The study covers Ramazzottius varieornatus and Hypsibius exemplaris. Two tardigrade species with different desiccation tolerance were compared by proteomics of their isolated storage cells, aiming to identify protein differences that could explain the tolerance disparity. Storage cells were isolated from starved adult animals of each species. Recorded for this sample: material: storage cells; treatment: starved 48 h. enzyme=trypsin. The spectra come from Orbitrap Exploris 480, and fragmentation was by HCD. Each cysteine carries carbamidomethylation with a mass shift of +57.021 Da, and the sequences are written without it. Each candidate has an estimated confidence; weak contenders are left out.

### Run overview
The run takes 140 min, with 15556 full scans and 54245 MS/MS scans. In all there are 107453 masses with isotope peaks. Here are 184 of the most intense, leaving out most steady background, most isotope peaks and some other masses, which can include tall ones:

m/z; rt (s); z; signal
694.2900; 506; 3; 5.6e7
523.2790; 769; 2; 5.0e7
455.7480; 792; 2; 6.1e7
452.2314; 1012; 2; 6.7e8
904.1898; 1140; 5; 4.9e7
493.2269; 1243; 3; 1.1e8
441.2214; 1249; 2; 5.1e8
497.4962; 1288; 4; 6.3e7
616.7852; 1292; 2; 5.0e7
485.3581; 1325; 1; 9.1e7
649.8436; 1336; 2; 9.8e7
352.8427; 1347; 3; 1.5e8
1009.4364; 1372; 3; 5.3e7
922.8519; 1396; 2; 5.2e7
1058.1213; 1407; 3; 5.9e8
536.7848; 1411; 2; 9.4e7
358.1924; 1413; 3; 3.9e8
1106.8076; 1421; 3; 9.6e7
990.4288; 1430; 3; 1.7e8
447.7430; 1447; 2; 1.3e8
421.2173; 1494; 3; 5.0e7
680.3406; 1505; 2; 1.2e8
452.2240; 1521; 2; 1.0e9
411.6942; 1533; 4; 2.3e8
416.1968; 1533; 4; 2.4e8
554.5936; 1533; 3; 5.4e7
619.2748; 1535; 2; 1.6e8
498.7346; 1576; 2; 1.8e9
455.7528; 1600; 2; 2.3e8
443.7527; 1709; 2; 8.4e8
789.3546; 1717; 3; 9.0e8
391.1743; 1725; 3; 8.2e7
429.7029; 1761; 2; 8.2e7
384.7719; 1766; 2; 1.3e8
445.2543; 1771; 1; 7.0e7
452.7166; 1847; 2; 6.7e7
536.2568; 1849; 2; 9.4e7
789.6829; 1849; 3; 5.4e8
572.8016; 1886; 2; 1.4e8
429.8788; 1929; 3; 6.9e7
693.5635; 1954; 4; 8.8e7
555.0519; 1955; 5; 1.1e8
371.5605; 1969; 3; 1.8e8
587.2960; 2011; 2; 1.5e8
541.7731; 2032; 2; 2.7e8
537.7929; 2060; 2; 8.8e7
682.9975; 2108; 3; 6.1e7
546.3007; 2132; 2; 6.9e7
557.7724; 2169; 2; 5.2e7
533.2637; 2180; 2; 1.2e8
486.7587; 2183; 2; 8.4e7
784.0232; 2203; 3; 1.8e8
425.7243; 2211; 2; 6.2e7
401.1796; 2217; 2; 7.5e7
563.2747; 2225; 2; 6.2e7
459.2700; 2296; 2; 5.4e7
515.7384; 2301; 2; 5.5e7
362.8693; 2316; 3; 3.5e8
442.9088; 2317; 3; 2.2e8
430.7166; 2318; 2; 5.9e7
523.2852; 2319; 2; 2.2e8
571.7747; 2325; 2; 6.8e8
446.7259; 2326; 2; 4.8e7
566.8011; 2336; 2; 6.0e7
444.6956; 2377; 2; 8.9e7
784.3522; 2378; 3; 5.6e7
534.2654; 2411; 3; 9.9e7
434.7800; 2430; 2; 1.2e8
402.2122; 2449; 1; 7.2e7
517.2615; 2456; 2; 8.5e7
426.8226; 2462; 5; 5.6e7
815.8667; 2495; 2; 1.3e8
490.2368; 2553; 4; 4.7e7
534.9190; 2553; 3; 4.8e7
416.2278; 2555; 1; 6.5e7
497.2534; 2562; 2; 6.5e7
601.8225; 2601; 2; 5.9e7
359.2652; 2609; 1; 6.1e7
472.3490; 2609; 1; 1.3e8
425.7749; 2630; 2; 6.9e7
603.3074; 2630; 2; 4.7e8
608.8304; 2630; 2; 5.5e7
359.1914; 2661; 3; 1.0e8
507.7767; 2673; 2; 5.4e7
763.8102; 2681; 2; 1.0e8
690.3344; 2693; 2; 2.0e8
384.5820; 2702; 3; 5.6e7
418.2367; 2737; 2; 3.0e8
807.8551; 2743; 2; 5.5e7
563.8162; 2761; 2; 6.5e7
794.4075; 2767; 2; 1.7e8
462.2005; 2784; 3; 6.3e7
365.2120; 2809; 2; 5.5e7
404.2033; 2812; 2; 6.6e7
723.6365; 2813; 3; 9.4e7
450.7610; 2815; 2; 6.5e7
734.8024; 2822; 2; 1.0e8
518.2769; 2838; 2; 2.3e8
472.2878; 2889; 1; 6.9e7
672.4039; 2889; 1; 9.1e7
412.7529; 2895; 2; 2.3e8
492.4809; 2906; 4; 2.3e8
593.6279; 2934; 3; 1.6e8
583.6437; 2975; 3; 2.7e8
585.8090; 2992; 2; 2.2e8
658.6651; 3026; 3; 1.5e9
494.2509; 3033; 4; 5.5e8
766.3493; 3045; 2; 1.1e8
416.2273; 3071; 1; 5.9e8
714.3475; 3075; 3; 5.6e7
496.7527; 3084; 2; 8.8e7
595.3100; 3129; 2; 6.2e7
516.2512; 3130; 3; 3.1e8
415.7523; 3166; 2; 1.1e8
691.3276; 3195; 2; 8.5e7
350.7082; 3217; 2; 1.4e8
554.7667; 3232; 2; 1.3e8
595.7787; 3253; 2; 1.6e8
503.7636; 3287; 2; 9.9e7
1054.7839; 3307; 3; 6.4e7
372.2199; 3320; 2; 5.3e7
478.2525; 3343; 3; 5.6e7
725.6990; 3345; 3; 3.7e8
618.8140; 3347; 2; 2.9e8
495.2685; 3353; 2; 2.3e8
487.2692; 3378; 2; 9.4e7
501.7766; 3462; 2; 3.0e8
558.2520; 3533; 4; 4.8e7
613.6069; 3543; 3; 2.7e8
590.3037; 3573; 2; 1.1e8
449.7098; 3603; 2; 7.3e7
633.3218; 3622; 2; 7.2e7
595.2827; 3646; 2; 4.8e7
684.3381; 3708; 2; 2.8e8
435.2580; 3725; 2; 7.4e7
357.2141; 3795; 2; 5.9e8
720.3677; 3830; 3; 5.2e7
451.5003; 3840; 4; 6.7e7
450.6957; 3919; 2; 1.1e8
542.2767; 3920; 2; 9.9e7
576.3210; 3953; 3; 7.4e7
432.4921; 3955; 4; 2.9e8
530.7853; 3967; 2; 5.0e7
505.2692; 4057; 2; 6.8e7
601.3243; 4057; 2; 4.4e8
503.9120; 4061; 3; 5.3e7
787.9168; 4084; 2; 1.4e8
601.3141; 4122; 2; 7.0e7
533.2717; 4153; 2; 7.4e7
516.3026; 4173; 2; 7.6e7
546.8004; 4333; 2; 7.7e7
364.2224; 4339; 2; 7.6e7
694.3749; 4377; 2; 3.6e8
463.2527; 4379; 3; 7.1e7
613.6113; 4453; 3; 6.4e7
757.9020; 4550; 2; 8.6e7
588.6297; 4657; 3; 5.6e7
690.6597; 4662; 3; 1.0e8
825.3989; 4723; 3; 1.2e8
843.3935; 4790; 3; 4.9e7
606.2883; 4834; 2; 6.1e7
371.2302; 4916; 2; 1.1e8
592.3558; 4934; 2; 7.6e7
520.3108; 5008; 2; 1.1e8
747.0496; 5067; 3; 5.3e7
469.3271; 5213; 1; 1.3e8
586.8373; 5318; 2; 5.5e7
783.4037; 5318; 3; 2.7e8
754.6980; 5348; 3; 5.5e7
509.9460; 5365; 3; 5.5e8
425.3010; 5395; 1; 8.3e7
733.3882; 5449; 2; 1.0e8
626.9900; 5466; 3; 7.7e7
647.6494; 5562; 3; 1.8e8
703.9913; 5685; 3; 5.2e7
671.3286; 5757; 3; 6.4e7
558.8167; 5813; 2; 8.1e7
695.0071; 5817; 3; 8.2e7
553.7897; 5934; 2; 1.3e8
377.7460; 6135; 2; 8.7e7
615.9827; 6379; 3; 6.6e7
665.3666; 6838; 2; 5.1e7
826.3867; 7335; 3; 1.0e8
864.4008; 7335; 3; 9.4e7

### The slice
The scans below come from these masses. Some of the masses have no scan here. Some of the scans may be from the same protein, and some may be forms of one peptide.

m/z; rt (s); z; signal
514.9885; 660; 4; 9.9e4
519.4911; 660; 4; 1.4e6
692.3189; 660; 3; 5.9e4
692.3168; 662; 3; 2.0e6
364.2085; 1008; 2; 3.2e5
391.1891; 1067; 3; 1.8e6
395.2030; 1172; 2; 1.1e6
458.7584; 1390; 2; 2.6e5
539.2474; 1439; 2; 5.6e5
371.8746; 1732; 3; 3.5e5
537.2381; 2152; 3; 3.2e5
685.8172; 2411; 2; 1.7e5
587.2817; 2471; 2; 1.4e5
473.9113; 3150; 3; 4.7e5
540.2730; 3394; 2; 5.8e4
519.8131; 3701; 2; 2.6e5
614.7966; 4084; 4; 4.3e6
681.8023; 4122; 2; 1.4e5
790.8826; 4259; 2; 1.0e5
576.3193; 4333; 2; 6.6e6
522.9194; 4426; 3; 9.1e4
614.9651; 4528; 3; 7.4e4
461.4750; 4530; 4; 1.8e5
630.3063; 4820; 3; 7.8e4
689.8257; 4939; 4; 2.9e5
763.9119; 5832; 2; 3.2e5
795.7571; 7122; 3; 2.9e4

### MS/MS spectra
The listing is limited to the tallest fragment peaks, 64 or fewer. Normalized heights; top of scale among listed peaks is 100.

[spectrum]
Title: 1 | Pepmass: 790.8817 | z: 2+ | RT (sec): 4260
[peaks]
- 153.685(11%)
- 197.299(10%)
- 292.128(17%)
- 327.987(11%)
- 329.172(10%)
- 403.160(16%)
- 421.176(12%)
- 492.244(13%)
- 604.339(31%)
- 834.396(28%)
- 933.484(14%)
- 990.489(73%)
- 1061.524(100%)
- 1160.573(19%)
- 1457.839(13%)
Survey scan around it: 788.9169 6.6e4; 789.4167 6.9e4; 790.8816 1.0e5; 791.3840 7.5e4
Assigned peaks: 604.34 [y6], 834.40 [y8 +DD], 990.49 [y10 +GV], 1061.52 [y11 +A], 1160.57 [y12 +V], 292.13 [b3 +FGS], 421.18 [b4 +E], 403.16 [b4-H2O]
Candidate: FGSEVAGVDDLGTTGR
P(correct): 90%
Lower-ranked matches: none
Protein: NADH-ubiquinone oxidoreductase 75 kDa subunit, mitochondrial (RvY_14925-1, A0A1D1VT02)

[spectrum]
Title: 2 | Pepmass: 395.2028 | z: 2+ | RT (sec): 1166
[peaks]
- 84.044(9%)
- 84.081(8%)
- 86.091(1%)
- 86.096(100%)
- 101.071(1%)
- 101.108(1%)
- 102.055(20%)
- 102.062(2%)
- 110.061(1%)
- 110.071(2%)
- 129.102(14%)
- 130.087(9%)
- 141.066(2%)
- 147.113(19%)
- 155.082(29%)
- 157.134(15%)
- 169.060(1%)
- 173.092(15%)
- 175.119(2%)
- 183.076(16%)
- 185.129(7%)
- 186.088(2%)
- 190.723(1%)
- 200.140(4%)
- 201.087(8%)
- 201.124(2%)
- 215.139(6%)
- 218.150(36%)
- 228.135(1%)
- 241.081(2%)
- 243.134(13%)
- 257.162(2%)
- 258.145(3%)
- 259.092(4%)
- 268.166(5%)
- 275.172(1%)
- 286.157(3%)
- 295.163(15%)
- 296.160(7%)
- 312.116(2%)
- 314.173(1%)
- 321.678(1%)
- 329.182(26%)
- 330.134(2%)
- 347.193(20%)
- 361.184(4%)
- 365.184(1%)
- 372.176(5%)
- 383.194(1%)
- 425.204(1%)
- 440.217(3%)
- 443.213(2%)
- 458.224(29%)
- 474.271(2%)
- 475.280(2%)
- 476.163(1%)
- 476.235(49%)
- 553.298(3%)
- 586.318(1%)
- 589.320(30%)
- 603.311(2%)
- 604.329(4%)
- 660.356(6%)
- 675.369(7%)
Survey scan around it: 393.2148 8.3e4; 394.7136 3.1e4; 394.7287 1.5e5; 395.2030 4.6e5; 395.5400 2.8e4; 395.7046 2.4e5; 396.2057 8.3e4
Assigned peaks: 147.11 [y1 +K], 218.15 [y2 +A], 347.19 [y3 +E], 476.24 [y4 +E], 589.32 [y5 +L], 295.16 [y5 2+], 660.36 [y6 +A], 201.09 [b2 +EA], 314.17 [b3 +L], 443.21 [b4 +E], 129.10 [y1-H2O], 130.09 [y1-NH3], 200.14 [y2-H2O], 201.12 [y2-NH3], 329.18 [y3-H2O], 458.22 [y4-H2O], 286.16 [y5-H2O 2+], 321.68 [y6-H2O 2+], 183.08 [b2-H2O], 296.16 [b3-H2O], 425.20 [b4-H2O], 102.06 [a1], 173.09 [a2], 157.13 [int AL-CO], 185.13 [int AL], 215.14 [int LE-CO], 241.08 [int EE-H2O], 243.13 [int LE], 259.09 [int EE], 372.18 [int LEE], 84.04 [imm. E-H2O], 84.08 [imm. K-NH3], 86.10 [imm. L/I], 101.11 [imm. K]
Candidate: EALEEAK
P(correct): 95%
Lower-ranked matches: none
Protein: CAHS11 (RvY_12773-1, A0A1D1VMX5)

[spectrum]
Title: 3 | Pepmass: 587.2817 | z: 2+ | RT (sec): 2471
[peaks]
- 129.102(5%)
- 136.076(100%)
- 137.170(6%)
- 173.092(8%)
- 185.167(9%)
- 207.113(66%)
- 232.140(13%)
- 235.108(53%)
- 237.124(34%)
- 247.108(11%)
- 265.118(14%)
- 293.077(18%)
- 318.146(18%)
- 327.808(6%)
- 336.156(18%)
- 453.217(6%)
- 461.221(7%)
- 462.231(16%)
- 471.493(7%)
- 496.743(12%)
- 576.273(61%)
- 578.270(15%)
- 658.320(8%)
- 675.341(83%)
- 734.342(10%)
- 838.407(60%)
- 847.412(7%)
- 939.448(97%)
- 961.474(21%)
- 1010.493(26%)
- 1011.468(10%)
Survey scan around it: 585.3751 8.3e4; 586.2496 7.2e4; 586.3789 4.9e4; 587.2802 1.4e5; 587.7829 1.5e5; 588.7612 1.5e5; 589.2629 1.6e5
Assigned peaks: 232.14 [y2 +GR], 462.23 [y4 +TE], 576.27 [y5 +N], 675.34 [y6 +V], 838.41 [y7 +Y], 939.45 [y8 +T], 1010.49 [y9 +A], 235.11 [b2 +YA], 336.16 [b3 +T], 658.32 [y6-NH3], 461.22 [y8-H2O 2+], 496.74 [y9-H2O 2+], 318.15 [b3-H2O], 207.11 [a2], 578.27 [precursor-H2O 2+], 173.09 [int AT], 237.12 [int TY-CO], 247.11 [int TY-H2O], 265.12 [int TY], 136.08 [imm. Y]
Candidate: YATYVNTEGR
P(correct): 99%
Lower-ranked matches: none
Protein: NADH-ubiquinone oxidoreductase 75 kDa subunit, mitochondrial (RvY_14925-1, A0A1D1VT02)

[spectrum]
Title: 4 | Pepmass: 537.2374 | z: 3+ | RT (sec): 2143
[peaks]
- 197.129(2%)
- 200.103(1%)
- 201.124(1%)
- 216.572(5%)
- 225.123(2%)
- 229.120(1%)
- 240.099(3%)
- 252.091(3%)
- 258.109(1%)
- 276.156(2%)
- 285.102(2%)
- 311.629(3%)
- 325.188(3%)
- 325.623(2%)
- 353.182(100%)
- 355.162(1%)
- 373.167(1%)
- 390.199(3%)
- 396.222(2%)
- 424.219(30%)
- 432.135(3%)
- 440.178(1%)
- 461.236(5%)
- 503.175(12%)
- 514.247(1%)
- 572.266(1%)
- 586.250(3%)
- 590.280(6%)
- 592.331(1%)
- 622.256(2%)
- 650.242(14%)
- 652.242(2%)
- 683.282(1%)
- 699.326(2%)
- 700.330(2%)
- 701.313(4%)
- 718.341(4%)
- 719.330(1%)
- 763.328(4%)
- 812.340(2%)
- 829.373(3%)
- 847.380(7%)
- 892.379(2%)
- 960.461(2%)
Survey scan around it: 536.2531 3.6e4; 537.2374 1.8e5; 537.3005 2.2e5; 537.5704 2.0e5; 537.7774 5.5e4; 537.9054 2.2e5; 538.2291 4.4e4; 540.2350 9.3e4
Assigned peaks: 276.16 [y2 +EK], 390.20 [y3 +N], 461.24 [y4 +A], 590.28 [y5 +E], 718.34 [y6 +Q], 847.38 [y7 +E], 960.46 [y8 +I], 285.10 [b2 +HM[Oxidation]], 432.14 [b3 +M[Oxidation]], 216.57 [b3 2+], 503.18 [b4 +A], 252.09 [b4 2+], 650.24 [b5 +F], 325.62 [b5 2+], 763.33 [b6 +I], 572.27 [y5-H2O], 700.33 [y6-H2O], 701.31 [y6-NH3], 829.37 [y7-H2O], 699.33 [b6-CH4SO]
Candidate: HM[Oxidation]M[Oxidation]AFIEQEANEK
P(correct): 99%
Lower-ranked matches: none
Protein: V-type proton ATPase subunit E (RvY_08925, A0A1D1VGR5)

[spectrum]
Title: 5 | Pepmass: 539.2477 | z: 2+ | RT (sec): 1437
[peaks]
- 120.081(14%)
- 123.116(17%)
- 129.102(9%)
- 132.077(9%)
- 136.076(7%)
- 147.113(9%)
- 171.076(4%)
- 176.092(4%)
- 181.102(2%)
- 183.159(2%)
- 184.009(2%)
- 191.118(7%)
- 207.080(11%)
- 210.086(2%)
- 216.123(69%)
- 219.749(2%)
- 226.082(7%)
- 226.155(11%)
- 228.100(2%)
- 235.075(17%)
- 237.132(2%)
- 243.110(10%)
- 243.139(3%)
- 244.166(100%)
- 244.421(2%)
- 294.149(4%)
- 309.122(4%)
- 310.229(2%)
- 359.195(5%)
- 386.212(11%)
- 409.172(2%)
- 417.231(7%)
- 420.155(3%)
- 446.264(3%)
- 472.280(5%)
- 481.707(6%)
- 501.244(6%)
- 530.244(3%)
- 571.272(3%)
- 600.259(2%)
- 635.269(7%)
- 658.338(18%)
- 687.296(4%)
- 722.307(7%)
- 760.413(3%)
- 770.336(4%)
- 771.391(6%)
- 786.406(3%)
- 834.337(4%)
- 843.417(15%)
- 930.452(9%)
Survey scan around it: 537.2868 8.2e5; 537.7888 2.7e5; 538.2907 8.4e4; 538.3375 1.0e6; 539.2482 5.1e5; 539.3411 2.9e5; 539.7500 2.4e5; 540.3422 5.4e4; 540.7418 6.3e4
Assigned peaks: 147.11 [y1 +K], 244.17 [y2 +P], 359.20 [y3 +D], 472.28 [y4 +L], 658.34 [y6 +GE], 786.41 [y7 +Q], 843.42 [y8 +G], 930.45 [y9 +S], 235.08 [b2 +M[Oxidation]S], 420.16 [b4 +GQ], 834.34 [b8], 129.10 [y1-H2O], 226.16 [y2-H2O], 171.08 [b2-CH4SO], 228.10 [b3-CH4SO], 770.34 [b8-CH4SO], 207.08 [a2], 530.24 [precursor-H2O 2+], 243.11 [int GQG]
Candidate: M[Oxidation]SGQGELDPK
P(correct): 99%
Lower-ranked matches: none
Protein: inositol-phosphate phosphatase (RvY_09740-1, A0A1D1VAF9)

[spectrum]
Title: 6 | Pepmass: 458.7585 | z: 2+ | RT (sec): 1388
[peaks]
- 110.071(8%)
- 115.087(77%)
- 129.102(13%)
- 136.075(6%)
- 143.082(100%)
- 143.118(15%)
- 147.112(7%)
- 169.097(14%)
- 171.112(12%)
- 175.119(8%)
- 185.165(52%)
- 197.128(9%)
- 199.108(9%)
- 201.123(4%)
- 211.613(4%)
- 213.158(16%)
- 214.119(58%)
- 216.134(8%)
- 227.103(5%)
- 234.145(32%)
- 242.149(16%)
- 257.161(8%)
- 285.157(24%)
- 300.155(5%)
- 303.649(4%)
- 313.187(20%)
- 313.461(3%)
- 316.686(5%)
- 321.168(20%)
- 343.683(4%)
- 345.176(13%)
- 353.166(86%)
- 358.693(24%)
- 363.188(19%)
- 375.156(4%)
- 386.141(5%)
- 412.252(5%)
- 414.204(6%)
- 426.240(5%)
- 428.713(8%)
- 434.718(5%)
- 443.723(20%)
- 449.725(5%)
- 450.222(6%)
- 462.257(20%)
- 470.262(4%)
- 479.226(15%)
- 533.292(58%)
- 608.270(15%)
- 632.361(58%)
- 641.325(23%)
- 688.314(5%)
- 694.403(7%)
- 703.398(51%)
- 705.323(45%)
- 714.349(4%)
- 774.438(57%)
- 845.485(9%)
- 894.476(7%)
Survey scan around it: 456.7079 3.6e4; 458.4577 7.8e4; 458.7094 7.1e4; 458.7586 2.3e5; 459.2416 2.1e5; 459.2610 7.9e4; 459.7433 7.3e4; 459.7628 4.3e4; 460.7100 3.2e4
Assigned peaks: 147.11 [y1 +K], 234.15 [y2 +S], 363.19 [y3 +E], 462.26 [y4 +V], 533.29 [y5 +A], 632.36 [y6 +V], 316.69 [y6 2+], 703.40 [y7 +A], 774.44 [y8 +A], 143.08 [b2 +AA], 214.12 [b3 +A], 285.16 [b4 +A], 129.10 [y1-H2O], 216.13 [y2-H2O], 345.18 [y3-H2O], 115.09 [a2], 257.16 [a4], 143.12 [int AV-CO], 171.11 [int AV], 242.15 [int AAV], 300.16 [int AVE], 313.19 [int AAAV]
Candidate: AAAAVAVESK
P(correct): 99%
Lower-ranked matches: none
Protein: NADH-ubiquinone oxidoreductase 75 kDa subunit, mitochondrial (RvY_14925-1, A0A1D1VT02)

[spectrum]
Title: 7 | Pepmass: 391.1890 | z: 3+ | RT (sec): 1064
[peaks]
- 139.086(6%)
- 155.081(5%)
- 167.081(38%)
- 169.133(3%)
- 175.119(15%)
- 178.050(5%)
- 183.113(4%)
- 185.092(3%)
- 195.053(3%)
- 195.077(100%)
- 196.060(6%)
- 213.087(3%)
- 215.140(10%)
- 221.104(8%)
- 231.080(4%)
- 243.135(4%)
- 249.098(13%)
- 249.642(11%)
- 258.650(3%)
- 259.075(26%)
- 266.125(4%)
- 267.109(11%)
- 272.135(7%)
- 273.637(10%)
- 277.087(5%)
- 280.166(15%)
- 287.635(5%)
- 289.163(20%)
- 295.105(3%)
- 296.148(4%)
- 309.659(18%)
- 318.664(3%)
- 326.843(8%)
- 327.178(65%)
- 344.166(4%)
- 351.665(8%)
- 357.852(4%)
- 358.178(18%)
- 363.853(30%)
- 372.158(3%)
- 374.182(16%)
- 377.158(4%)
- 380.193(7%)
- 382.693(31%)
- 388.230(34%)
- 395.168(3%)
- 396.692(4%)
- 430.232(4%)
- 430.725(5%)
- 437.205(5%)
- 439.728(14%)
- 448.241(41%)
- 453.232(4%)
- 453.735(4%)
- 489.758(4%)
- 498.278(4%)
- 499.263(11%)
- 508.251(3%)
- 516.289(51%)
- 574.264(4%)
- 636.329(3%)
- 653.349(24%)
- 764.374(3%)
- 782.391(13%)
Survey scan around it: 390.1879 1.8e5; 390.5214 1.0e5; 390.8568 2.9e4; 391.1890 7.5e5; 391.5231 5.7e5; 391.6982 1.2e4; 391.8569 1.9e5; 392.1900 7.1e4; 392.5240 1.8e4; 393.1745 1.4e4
Assigned peaks: 175.12 [y1 +R], 289.16 [y2 +N], 388.23 [y3 +V], 516.29 [y4 +Q], 258.65 [y4 2+], 653.35 [y5 +H], 327.18 [y5 2+], 782.39 [y6 +E], 448.24 [y7 2+ +I], 277.09 [b2 +EM[Oxidation]], 272.14 [y2-NH3], 498.28 [y4-H2O], 499.26 [y4-NH3], 318.66 [y5-NH3 2+], 764.37 [y6-H2O], 382.69 [y6-H2O 2+], 439.73 [y7-NH3 2+], 213.09 [b2-CH4SO], 259.08 [b2-H2O], 372.16 [b3-H2O], 215.14 [int IE-CO], 243.14 [int IE], 249.10 [int EH-H2O], 266.13 [int HQ], 267.11 [int EH], 377.16 [int EHQ-H2O], 380.19 [int IEH], 395.17 [int EHQ], 508.25 [int IEHQ]
Candidate: EM[Oxidation]IEHQVNR
P(correct): 99%
Lower-ranked matches: none
Protein: CAHS11 (RvY_12773-1, A0A1D1VMX5)

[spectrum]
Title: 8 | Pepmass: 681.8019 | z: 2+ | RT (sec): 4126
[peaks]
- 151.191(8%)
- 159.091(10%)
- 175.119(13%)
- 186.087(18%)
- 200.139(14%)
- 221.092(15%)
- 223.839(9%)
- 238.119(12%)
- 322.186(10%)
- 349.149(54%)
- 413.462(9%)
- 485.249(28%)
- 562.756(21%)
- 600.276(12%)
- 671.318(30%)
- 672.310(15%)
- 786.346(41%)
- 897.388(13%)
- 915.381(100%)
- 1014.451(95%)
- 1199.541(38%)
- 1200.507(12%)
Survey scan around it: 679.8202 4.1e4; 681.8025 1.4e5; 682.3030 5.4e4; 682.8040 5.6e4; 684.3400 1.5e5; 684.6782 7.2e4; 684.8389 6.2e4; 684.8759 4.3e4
Assigned peaks: 175.12 [y1 +R], 322.19 [y2 +F], 485.25 [y3 +Y], 600.28 [y4 +N[Deamidated]], 671.32 [y5 +A], 786.35 [y6 +D], 915.38 [y7 +E], 1014.45 [y8 +V], 1199.54 [y10 +GQ], 221.09 [b2 +YG], 349.15 [b3 +Q], 562.76 [y9-H2O 2+], 186.09 [int GQ]
Candidate: YGQVEDAN[Deamidated]YFR
P(correct): 99%
Lower-ranked matches: none
Protein: NADH-ubiquinone oxidoreductase 75 kDa subunit, mitochondrial (RvY_14925-1, A0A1D1VT02)

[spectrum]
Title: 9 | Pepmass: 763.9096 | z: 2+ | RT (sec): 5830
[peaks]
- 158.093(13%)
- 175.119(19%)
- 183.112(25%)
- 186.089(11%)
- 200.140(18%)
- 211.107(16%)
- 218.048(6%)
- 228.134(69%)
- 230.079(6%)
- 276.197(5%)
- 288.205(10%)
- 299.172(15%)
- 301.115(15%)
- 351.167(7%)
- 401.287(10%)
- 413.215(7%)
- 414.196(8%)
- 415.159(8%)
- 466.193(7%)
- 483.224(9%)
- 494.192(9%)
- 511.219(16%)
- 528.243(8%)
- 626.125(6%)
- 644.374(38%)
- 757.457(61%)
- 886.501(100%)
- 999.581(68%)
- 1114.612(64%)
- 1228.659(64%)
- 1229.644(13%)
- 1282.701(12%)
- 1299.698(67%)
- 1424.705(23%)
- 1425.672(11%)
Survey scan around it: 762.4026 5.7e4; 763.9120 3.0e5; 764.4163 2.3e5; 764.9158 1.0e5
Assigned peaks: 175.12 [y1 +R], 288.21 [y2 +I], 401.29 [y3 +L], 644.37 [y5 +NE], 757.46 [y6 +I], 886.50 [y7 +E], 999.58 [y8 +L], 1114.61 [y9 +D], 1228.66 [y10 +N], 1299.70 [y11 +A], 228.13 [b2 +LN], 299.17 [b3 +A], 413.22 [b4 +N], 528.24 [b5 +D], 158.09 [y1-NH3], 211.11 [b2-NH3], 511.22 [b5-NH3], 200.14 [a2], 186.09 [int NA], 230.08 [int ND], 301.12 [int AND], 414.20 [int ANDL], 415.16 [int NAND]
Candidate: LNANDLEINELIR
P(correct): 99%
Lower-ranked matches: none
Protein: MPN domain-containing protein (RvY_06975-1, A0A1D1V0S3)

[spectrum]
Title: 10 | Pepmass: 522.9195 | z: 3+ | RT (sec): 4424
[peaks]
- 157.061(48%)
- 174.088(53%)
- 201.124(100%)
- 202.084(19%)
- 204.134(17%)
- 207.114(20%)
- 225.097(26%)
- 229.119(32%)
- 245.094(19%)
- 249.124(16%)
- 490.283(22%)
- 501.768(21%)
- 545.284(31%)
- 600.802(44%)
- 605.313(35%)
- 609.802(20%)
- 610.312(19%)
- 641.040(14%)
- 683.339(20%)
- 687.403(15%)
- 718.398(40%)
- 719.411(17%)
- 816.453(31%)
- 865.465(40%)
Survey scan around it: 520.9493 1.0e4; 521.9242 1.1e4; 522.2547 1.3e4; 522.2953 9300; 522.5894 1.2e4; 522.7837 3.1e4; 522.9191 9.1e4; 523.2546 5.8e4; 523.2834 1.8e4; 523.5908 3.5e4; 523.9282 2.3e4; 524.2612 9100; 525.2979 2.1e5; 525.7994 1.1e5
Assigned peaks: 490.28 [y4], 605.31 [y5 +D], 718.40 [y6 +I], 865.47 [y7 +F], 501.77 [y8 2+ +H], 545.28 [y9 2+ +S], 609.80 [y10 2+ +E], 683.34 [y11 2+ +F], 202.08 [b2 +NS], 600.80 [y10-H2O 2+], 174.09 [a2], 201.12 [int ID-CO], 225.10 [int SH], 229.12 [int ID]
Candidate: NSFESHFIDETIK
P(correct): 99%
Lower-ranked matches: none
Protein: Cullin family profile domain-containing protein (RvY_01640-1, A0A1D1UH37)

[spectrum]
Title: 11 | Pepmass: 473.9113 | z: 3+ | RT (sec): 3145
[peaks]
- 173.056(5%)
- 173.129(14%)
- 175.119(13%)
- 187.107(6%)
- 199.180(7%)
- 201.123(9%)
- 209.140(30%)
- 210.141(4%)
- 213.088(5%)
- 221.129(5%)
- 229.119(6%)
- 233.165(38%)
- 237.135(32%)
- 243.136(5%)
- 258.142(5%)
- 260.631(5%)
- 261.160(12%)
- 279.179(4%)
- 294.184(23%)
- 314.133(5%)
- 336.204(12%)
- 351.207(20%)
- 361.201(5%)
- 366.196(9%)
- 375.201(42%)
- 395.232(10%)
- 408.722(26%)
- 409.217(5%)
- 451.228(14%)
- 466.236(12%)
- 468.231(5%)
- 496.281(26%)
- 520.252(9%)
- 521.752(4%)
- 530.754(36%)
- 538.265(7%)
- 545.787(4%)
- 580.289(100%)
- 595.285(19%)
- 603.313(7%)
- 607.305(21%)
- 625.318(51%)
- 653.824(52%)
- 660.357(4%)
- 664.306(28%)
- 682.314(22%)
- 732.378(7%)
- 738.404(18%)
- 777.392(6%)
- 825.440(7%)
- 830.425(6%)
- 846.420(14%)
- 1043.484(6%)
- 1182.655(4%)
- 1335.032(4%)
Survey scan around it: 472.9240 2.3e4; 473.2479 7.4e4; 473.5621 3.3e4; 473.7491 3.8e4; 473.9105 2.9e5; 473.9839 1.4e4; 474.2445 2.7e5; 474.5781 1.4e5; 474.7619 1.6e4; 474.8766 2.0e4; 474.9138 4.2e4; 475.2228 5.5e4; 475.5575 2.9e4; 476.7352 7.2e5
Assigned peaks: 294.18 [y2 +FK], 395.23 [y3 +T], 496.28 [y4 +T], 625.32 [y5 +E], 738.40 [y6 +L], 825.44 [y7 +S], 237.14 [b2 +HV], 336.20 [b3 +V], 451.23 [b4 +D], 538.27 [b5 +S], 595.29 [b6 +G], 682.31 [b7 +S], 607.31 [y5-H2O], 520.25 [b5-H2O], 260.63 [b5-H2O 2+], 664.31 [b7-H2O], 777.39 [b8-H2O], 209.14 [a2], 468.23 [precursor-NH3 3+], 173.13 [int SL-CO], 201.12 [int SL], 243.14 [int LE], 210.14 [a2 isotope]
Candidate: HVVDSGSLETTFK
P(correct): 90%
Lower-ranked matches: none
Protein: inositol-phosphate phosphatase (RvY_09740-1, A0A1D1VAF9)

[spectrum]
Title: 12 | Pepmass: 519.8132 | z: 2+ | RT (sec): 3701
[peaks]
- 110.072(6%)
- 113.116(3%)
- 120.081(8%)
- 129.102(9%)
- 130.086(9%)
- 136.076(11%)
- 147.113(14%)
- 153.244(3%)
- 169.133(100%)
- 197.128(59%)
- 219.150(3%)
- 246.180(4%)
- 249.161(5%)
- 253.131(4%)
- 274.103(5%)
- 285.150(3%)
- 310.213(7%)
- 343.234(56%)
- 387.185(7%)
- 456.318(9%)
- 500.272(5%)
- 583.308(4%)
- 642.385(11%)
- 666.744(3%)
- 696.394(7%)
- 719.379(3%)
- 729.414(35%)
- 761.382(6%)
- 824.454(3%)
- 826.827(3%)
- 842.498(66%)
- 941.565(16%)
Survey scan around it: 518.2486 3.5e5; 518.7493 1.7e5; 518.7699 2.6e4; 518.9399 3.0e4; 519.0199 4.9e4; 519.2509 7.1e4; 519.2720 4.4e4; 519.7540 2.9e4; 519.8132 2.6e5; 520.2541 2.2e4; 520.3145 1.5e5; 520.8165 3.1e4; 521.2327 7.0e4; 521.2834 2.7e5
Assigned peaks: 147.11 [y1 +K], 246.18 [y2 +V], 343.23 [y3 +P], 456.32 [y4 +I], 642.39 [y6 +GE], 729.41 [y7 +S], 842.50 [y8 +L], 941.57 [y9 +V], 197.13 [b2 +PV], 310.21 [b3 +L], 583.31 [b6 +SGE], 696.39 [b7 +I], 129.10 [y1-H2O], 130.09 [y1-NH3], 169.13 [a2], 274.10 [int SGE], 387.19 [int LSGE]
Candidate: PVLSGEIPVK
P(correct): 99%
Lower-ranked matches: none
Protein: MPN domain-containing protein (RvY_06975-1, A0A1D1V0S3)

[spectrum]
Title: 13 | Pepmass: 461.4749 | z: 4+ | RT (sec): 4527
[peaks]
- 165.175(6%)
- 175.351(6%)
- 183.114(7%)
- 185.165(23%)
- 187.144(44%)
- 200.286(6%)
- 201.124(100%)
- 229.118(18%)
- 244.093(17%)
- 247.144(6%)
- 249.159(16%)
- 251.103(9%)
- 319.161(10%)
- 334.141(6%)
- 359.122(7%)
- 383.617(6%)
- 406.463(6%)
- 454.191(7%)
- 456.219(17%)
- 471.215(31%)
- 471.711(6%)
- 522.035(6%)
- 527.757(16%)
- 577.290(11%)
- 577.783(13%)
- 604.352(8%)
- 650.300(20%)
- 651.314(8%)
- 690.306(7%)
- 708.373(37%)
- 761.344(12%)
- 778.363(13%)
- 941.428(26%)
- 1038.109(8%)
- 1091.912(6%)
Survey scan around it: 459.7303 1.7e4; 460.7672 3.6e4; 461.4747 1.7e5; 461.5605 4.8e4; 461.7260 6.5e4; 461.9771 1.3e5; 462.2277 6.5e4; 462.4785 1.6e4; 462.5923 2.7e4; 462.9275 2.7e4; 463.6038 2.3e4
Assigned peaks: 319.16 [y3 +GDK], 456.22 [y4 +H], 650.30 [y6 +GH], 778.36 [y7 +Q], 941.43 [y8 +Y], 471.22 [y8 2+], 527.76 [y9 2+ +I], 577.29 [y10 2+ +V], 229.12 [b2 +DL], 690.31 [b7], 454.19 [b5-H2O], 201.12 [a2], 244.09 [int AGD], 247.14 [int FV], 334.14 [int DAF]
Candidate: DLAGDAFVIYQGHHGDK
P(correct): 99%
Lower-ranked matches: none
Protein: NADH-ubiquinone oxidoreductase 75 kDa subunit, mitochondrial (RvY_14925-1, A0A1D1VT02)

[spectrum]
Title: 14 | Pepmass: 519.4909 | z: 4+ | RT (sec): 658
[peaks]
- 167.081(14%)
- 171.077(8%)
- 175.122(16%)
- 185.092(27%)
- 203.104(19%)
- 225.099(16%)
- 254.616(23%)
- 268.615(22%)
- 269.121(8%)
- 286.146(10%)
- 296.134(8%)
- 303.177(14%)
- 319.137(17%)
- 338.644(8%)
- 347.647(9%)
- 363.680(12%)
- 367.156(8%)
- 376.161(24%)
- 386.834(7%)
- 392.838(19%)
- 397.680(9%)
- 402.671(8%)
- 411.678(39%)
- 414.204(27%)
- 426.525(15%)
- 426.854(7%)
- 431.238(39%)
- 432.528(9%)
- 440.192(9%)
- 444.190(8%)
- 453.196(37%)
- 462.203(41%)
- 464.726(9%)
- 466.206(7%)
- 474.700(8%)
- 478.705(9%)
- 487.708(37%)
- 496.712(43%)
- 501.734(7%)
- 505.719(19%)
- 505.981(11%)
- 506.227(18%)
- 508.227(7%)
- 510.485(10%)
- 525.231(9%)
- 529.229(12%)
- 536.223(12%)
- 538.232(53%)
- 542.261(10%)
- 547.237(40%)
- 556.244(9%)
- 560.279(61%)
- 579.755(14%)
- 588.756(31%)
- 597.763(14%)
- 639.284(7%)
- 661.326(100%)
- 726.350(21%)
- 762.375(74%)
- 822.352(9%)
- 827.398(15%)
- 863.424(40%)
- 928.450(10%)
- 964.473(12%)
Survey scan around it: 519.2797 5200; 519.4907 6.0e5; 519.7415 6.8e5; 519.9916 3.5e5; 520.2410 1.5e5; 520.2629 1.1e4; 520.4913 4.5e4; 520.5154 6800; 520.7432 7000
Assigned peaks: 175.12 [y1 +R], 303.18 [y2 +Q], 431.24 [y3 +Q], 560.28 [y4 +E], 661.33 [y5 +T], 762.38 [y6 +T], 863.42 [y7 +T], 964.47 [y8 +T], 225.10 [b2 +HS], 536.22 [b5 +SSH], 268.62 [b5 2+], 319.14 [b6 2+ +T], 347.65 [b7 2+ +G], 376.16 [b8 2+ +G], 822.35 [b9 +A], 411.68 [b9 2+], 462.20 [b10 2+ +T], 505.72 [b11 2+ +S], 556.24 [b12 2+ +T], 338.64 [b7-H2O 2+], 367.16 [b8-H2O 2+], 402.67 [b9-H2O 2+], 453.20 [b10-H2O 2+], 496.71 [b11-H2O 2+], 547.24 [b12-H2O 2+], 597.76 [b13-H2O 2+], 508.23 [a5], 185.09 [int TT-H2O], 203.10 [int TT], 296.13 [int HTG]
Candidate: HSSSHTGGATSTTTTTEQQR
P(correct): 99%
Lower-ranked matches: none
Protein: CAHS11 (RvY_12773-1, A0A1D1VMX5)

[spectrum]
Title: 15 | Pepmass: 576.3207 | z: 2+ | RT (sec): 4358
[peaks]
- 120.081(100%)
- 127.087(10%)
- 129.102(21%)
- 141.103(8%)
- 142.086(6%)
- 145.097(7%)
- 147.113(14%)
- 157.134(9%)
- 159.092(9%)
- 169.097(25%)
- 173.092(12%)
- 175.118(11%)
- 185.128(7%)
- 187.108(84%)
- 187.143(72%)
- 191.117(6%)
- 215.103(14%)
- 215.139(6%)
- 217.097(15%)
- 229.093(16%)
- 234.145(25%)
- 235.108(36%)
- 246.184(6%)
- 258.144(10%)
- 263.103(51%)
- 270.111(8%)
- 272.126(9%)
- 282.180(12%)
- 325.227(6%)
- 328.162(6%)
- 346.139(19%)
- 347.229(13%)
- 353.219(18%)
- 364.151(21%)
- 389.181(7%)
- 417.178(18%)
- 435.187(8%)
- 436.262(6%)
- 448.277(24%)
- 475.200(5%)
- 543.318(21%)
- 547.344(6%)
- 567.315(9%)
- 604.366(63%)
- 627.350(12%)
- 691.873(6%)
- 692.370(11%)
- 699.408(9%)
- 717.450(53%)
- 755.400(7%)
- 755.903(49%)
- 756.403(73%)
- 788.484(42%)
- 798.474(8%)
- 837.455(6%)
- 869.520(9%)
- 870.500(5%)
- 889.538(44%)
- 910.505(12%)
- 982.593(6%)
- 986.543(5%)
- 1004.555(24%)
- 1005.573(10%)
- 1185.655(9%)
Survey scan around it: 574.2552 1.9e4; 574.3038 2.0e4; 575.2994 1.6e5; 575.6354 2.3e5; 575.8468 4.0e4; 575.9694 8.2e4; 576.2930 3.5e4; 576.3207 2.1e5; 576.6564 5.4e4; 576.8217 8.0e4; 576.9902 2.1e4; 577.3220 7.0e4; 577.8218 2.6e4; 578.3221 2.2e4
Assigned peaks: 147.11 [y1 +K], 234.15 [y2 +S], 347.23 [y3 +I], 448.28 [y4 +T], 547.34 [y5 +V], 604.37 [y6 +G], 717.45 [y7 +I], 788.48 [y8 +A], 889.54 [y9 +T], 1004.56 [y10 +D], 263.10 [b2 +FD], 364.15 [b3 +T], 435.19 [b4 +A], 129.10 [y1-H2O], 436.26 [y9-H2O 2+], 986.54 [y10-H2O], 346.14 [b3-H2O], 417.18 [b4-H2O], 235.11 [a2], 567.32 [precursor-H2O 2+], 145.10 [int TA-CO], 157.13 [int AI-CO], 173.09 [int TA], 185.13 [int AI], 187.14 [int TI-CO], 215.14 [int TI], 258.14 [int GVT], 120.08 [imm. F]
Candidate: FDTAIGVTISK
P(correct): 99%
Lower-ranked matches: none
Protein: CAHS11 (RvY_12773-1, A0A1D1VMX5)

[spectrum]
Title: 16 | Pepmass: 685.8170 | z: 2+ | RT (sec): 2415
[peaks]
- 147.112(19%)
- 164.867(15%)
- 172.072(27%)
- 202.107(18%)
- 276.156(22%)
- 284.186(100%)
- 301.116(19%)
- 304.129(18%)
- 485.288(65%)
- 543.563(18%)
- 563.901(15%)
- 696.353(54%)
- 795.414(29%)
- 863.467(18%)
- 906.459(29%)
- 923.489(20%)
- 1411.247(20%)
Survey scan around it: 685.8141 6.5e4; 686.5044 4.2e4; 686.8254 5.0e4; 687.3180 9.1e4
Assigned peaks: 147.11 [y1 +K], 276.16 [y2 +E], 696.35 [y6], 795.41 [y7 +V], 923.49 [y8 +Q], 172.07 [b2 +GN], 301.12 [b3 +E], 906.46 [y8-NH3]
Candidate: GNEM[Oxidation]QVGTYVEK
P(correct): 99%
Lower-ranked matches: none
Protein: NADH-ubiquinone oxidoreductase 75 kDa subunit, mitochondrial (RvY_14925-1, A0A1D1VT02)

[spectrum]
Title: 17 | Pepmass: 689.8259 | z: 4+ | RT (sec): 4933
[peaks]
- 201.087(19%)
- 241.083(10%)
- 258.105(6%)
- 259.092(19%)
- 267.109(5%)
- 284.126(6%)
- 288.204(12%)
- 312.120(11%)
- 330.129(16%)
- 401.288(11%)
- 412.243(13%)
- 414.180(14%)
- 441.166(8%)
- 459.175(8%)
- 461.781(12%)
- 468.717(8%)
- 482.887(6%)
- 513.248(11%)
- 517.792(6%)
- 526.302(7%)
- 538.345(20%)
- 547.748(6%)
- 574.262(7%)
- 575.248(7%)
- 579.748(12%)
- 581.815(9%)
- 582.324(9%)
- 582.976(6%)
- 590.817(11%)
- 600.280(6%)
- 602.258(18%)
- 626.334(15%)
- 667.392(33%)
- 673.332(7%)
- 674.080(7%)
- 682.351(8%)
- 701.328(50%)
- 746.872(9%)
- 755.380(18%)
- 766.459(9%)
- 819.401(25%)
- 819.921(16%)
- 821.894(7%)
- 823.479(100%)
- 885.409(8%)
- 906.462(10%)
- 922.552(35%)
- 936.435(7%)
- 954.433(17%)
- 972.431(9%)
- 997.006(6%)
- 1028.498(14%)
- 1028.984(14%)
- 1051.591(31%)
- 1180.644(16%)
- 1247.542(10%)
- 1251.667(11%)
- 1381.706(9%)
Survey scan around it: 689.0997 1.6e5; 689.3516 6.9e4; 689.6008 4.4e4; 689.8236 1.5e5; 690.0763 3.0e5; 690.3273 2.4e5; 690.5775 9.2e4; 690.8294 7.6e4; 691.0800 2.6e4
Assigned peaks: 288.20 [y2 +LR], 401.29 [y3 +L], 538.35 [y4 +H], 667.39 [y5 +E], 766.46 [y6 +V], 823.48 [y7 +G], 412.24 [y7 2+], 922.55 [y8 +V], 461.78 [y8 2+], 1051.59 [y9 +E], 526.30 [y9 2+], 1180.64 [y10 +E], 590.82 [y10 2+], 1251.67 [y11 +A], 626.33 [y11 2+], 755.38 [y13 2+ +EE], 819.40 [y15 2+ +GA], 936.44 [y17 2+ +SM[Oxidation]], 1028.50 [y19 2+ +PS], 602.26 [b5], 701.33 [b6 +V], 885.41 [b8 +PS], 972.43 [b9 +S], 1247.54 [b12 +M[Oxidation]GA], 517.79 [y9-NH3 2+], 581.82 [y10-H2O 2+], 682.35 [y12-NH3 2+], 746.87 [y13-NH3 2+], 954.43 [b9-H2O], 579.75 [b11-H2O 2+], 574.26 [a5], 673.33 [a6], 201.09 [int AE], 241.08 [int EE-H2O], 259.09 [int EE], 267.11 [int EH], 312.12 [int AEE-H2O], 330.13 [int AEE], 414.18 [int FEH], 459.18 [int EEAE], 513.25 [int FEHV]
Candidate: TSFEHVPSSM[Oxidation]GAEEAEEVGVEHLLR
P(correct): 99%
Lower-ranked matches: none
Protein: MPN domain-containing protein (RvY_06975-1, A0A1D1V0S3)

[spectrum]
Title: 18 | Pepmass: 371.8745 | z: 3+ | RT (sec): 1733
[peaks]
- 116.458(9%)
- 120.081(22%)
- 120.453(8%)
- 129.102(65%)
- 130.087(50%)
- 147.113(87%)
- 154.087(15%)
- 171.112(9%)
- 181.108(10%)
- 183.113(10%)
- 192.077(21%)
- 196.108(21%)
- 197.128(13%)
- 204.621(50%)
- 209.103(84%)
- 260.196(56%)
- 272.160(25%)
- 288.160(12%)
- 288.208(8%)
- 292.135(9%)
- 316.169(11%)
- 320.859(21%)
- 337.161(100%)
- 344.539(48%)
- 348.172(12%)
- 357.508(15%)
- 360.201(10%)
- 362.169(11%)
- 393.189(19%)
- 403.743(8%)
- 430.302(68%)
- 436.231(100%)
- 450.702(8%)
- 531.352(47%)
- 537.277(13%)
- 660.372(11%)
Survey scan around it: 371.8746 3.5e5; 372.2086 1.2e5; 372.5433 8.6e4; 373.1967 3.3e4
Assigned peaks: 147.11 [y1 +K], 260.20 [y2 +L], 430.30 [y4 +GI], 531.35 [y5 +T], 209.10 [b2 +AH], 337.16 [b3 +Q], 436.23 [b4 +V], 292.14 [b5 2+ +M[Oxidation]], 129.10 [y1-H2O], 130.09 [y1-NH3], 660.37 [y6-H2O], 362.17 [b7-H2O 2+], 181.11 [a2], 171.11 [int GI], 272.16 [int TGI]
Candidate: AHQVM[Oxidation]TGILK
P(correct): 99%
Lower-ranked matches: none
Protein: inositol-phosphate phosphatase (RvY_09740-1, A0A1D1VAF9)

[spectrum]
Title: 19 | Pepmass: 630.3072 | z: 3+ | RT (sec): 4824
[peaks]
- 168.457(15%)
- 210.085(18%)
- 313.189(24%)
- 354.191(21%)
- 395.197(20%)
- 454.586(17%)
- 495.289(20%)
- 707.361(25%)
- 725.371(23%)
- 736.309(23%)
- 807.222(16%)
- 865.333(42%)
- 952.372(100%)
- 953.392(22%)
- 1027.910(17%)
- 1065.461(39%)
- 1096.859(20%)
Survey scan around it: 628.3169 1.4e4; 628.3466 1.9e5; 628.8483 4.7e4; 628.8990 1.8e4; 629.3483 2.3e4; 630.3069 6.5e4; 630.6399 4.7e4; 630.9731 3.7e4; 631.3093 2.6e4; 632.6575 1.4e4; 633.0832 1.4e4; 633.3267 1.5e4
Assigned peaks: 736.31 [y6], 865.33 [y7 +E], 952.37 [y8 +S], 1065.46 [y9 +I], 313.19 [b3 +QAL], 725.37 [b7], 707.36 [b7-H2O]
Candidate: QALPDVTVISEEDDTEK
P(correct): 90%
Lower-ranked matches: none
Protein: inositol-phosphate phosphatase (RvY_09740-1, A0A1D1VAF9)

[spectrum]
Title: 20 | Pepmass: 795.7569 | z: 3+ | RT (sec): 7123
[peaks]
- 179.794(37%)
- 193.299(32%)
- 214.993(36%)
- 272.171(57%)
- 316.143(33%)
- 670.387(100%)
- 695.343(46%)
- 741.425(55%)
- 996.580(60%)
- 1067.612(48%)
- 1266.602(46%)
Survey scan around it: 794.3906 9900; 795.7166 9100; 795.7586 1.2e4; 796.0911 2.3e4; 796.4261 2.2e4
Assigned peaks: 272.17 [y2 +PR], 670.39 [y6], 741.43 [y7 +A], 996.58 [y10 +AAL], 1067.61 [y11 +A]
Candidate: M[Oxidation]VM[Oxidation]VEPGTTVLQAAALAGVEIPR
P(correct): 60%
Lower-ranked matches: none
Protein: NADH-ubiquinone oxidoreductase 75 kDa subunit, mitochondrial (RvY_14925-1, A0A1D1VT02), if the peptide is right

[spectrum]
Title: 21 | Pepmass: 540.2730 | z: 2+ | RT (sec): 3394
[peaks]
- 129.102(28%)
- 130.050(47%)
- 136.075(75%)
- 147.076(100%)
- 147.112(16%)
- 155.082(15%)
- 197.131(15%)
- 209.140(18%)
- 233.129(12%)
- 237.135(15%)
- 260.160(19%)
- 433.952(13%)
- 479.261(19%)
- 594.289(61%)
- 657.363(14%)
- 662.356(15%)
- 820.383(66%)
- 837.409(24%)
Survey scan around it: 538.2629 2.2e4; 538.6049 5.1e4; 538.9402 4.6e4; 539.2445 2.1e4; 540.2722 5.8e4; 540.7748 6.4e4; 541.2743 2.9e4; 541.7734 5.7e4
Assigned peaks: nothing assigned
Candidate: no confident match

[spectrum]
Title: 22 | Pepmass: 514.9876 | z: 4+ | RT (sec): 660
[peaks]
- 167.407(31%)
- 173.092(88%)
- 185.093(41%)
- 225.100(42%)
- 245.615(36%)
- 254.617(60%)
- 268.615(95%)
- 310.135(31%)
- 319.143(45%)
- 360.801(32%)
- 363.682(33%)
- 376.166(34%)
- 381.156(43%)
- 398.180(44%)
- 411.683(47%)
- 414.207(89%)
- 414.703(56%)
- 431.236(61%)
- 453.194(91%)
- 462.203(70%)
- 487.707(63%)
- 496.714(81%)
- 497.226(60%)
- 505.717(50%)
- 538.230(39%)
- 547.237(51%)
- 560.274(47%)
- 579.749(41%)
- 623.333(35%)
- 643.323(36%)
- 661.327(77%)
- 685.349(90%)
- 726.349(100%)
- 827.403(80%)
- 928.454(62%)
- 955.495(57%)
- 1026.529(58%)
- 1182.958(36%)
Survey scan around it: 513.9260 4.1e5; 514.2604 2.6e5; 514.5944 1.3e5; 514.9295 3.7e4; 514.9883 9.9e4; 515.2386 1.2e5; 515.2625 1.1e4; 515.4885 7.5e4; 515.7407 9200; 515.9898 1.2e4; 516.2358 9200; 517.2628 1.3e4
Assigned peaks: nothing assigned
Candidate: none found

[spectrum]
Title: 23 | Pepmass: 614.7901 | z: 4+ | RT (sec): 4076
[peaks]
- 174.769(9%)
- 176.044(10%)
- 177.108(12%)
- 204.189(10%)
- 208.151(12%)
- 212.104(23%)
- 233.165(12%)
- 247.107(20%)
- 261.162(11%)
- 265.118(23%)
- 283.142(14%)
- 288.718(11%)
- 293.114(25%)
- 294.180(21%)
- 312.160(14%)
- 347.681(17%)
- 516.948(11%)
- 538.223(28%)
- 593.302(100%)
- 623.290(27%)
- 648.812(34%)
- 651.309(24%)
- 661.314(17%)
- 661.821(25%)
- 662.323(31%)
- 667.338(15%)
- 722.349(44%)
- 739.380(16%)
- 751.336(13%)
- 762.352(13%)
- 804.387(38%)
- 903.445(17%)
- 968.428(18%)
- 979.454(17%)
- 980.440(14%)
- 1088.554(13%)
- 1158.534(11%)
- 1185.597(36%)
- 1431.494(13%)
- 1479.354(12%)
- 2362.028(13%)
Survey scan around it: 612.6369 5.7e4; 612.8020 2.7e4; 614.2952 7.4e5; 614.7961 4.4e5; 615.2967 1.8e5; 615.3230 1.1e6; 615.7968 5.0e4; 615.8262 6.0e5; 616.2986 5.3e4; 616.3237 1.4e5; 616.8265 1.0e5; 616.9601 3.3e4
Assigned peaks: 667.34 [y5], 804.39 [y6 +H], 903.45 [y7 +V], 1088.55 [y9 +NA], 1185.60 [y10 +P], 593.30 [y10 2+], 212.10 [b4 2+], 538.22 [b5 +D], 651.31 [b6 +L], 722.35 [b7 +A], 979.45 [b9 +QE], 648.81 [y11-H2O 2+], 968.43 [b17-NH3 2+], 265.12 [int EY-CO], 283.14 [int PNA], 293.11 [int EY]
Candidate: VGEHDLAQEYEPNAVHYDIEK
P(correct): 99%
Lower-ranked matches: none
Protein: limulus clotting factor C (RvY_08357-1, A0A1D1V5K6)

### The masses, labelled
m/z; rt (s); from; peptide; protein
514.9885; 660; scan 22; unknown; -
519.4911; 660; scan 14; HSSSHTGGATSTTTTTEQQR; CAHS11 (A0A1D1VMX5)
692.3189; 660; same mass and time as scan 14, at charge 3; HSSSHTGGATSTTTTTEQQR; CAHS11 (A0A1D1VMX5)
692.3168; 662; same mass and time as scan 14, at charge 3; HSSSHTGGATSTTTTTEQQR; CAHS11 (A0A1D1VMX5)
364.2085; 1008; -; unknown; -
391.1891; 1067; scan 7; EM[Oxidation]IEHQVNR; CAHS11 (A0A1D1VMX5)
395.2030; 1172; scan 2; EALEEAK; CAHS11 (A0A1D1VMX5)
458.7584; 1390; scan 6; AAAAVAVESK; NADH-ubiquinone oxidoreductase 75 kDa subunit, mitochondrial (A0A1D1VT02)
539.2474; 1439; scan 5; M[Oxidation]SGQGELDPK; inositol-phosphate phosphatase (A0A1D1VAF9)
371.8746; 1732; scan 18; AHQVM[Oxidation]TGILK; inositol-phosphate phosphatase (A0A1D1VAF9)
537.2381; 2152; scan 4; HM[Oxidation]M[Oxidation]AFIEQEANEK; V-type proton ATPase subunit E (A0A1D1VGR5)
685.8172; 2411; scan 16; GNEM[Oxidation]QVGTYVEK; NADH-ubiquinone oxidoreductase 75 kDa subunit, mitochondrial (A0A1D1VT02)
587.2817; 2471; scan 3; YATYVNTEGR; NADH-ubiquinone oxidoreductase 75 kDa subunit, mitochondrial (A0A1D1VT02)
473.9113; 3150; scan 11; HVVDSGSLETTFK; inositol-phosphate phosphatase (A0A1D1VAF9)
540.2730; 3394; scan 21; unknown; -
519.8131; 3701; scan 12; PVLSGEIPVK; MPN domain-containing protein (A0A1D1V0S3)
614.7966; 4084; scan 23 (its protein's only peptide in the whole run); VGEHDLAQEYEPNAVHYDIEK; limulus clotting factor C (A0A1D1V5K6) (rests on one peptide)
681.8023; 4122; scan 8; YGQVEDAN[Deamidated]YFR; NADH-ubiquinone oxidoreductase 75 kDa subunit, mitochondrial (A0A1D1VT02)
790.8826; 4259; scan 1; FGSEVAGVDDLGTTGR; NADH-ubiquinone oxidoreductase 75 kDa subunit, mitochondrial (A0A1D1VT02)
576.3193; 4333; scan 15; FDTAIGVTISK; CAHS11 (A0A1D1VMX5)
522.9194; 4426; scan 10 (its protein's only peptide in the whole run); NSFESHFIDETIK; Cullin family profile domain-containing protein (A0A1D1UH37) (rests on one peptide)
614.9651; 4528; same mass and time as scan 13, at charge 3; DLAGDAFVIYQGHHGDK; NADH-ubiquinone oxidoreductase 75 kDa subunit, mitochondrial (A0A1D1VT02)
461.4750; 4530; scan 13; DLAGDAFVIYQGHHGDK; NADH-ubiquinone oxidoreductase 75 kDa subunit, mitochondrial (A0A1D1VT02)
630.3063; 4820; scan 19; QALPDVTVISEEDDTEK; inositol-phosphate phosphatase (A0A1D1VAF9)
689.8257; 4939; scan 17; TSFEHVPSSM[Oxidation]GAEEAEEVGVEHLLR; MPN domain-containing protein (A0A1D1V0S3)
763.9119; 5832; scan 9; LNANDLEINELIR; MPN domain-containing protein (A0A1D1V0S3)
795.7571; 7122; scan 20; M[Oxidation]VM[Oxidation]VEPGTTVLQAAALAGVEIPR (uncertain); NADH-ubiquinone oxidoreductase 75 kDa subunit, mitochondrial (A0A1D1VT02), if the peptide is right

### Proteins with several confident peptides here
- Scans 1, 3, 6, 8, 13 and 16: 6 peptides of NADH-ubiquinone oxidoreductase 75 kDa subunit, mitochondrial (RvY_14925-1, A0A1D1VT02). These scans cover residues 38-47, 226-253, 603-619, 637-646 and 702-712 of its 771 residues. Scan 20 may belong here too.
- Scans 2, 7, 14 and 15: 4 peptides of CAHS11 (RvY_12773-1, A0A1D1VMX5). These scans cover residues 312-320, 345-351, 360-370 and 380-399 of its 403 residues.
- Scans 5, 11, 18 and 19: 4 peptides of inositol-phosphate phosphatase (RvY_09740-1, A0A1D1VAF9). These scans cover residues 27-39, 53-79 and 102-111 of its 320 residues.
- Scans 9, 12 and 17: 3 peptides of MPN domain-containing protein (RvY_06975-1, A0A1D1V0S3). These scans cover residues 2-11, 107-119 and 159-183 of its 329 residues.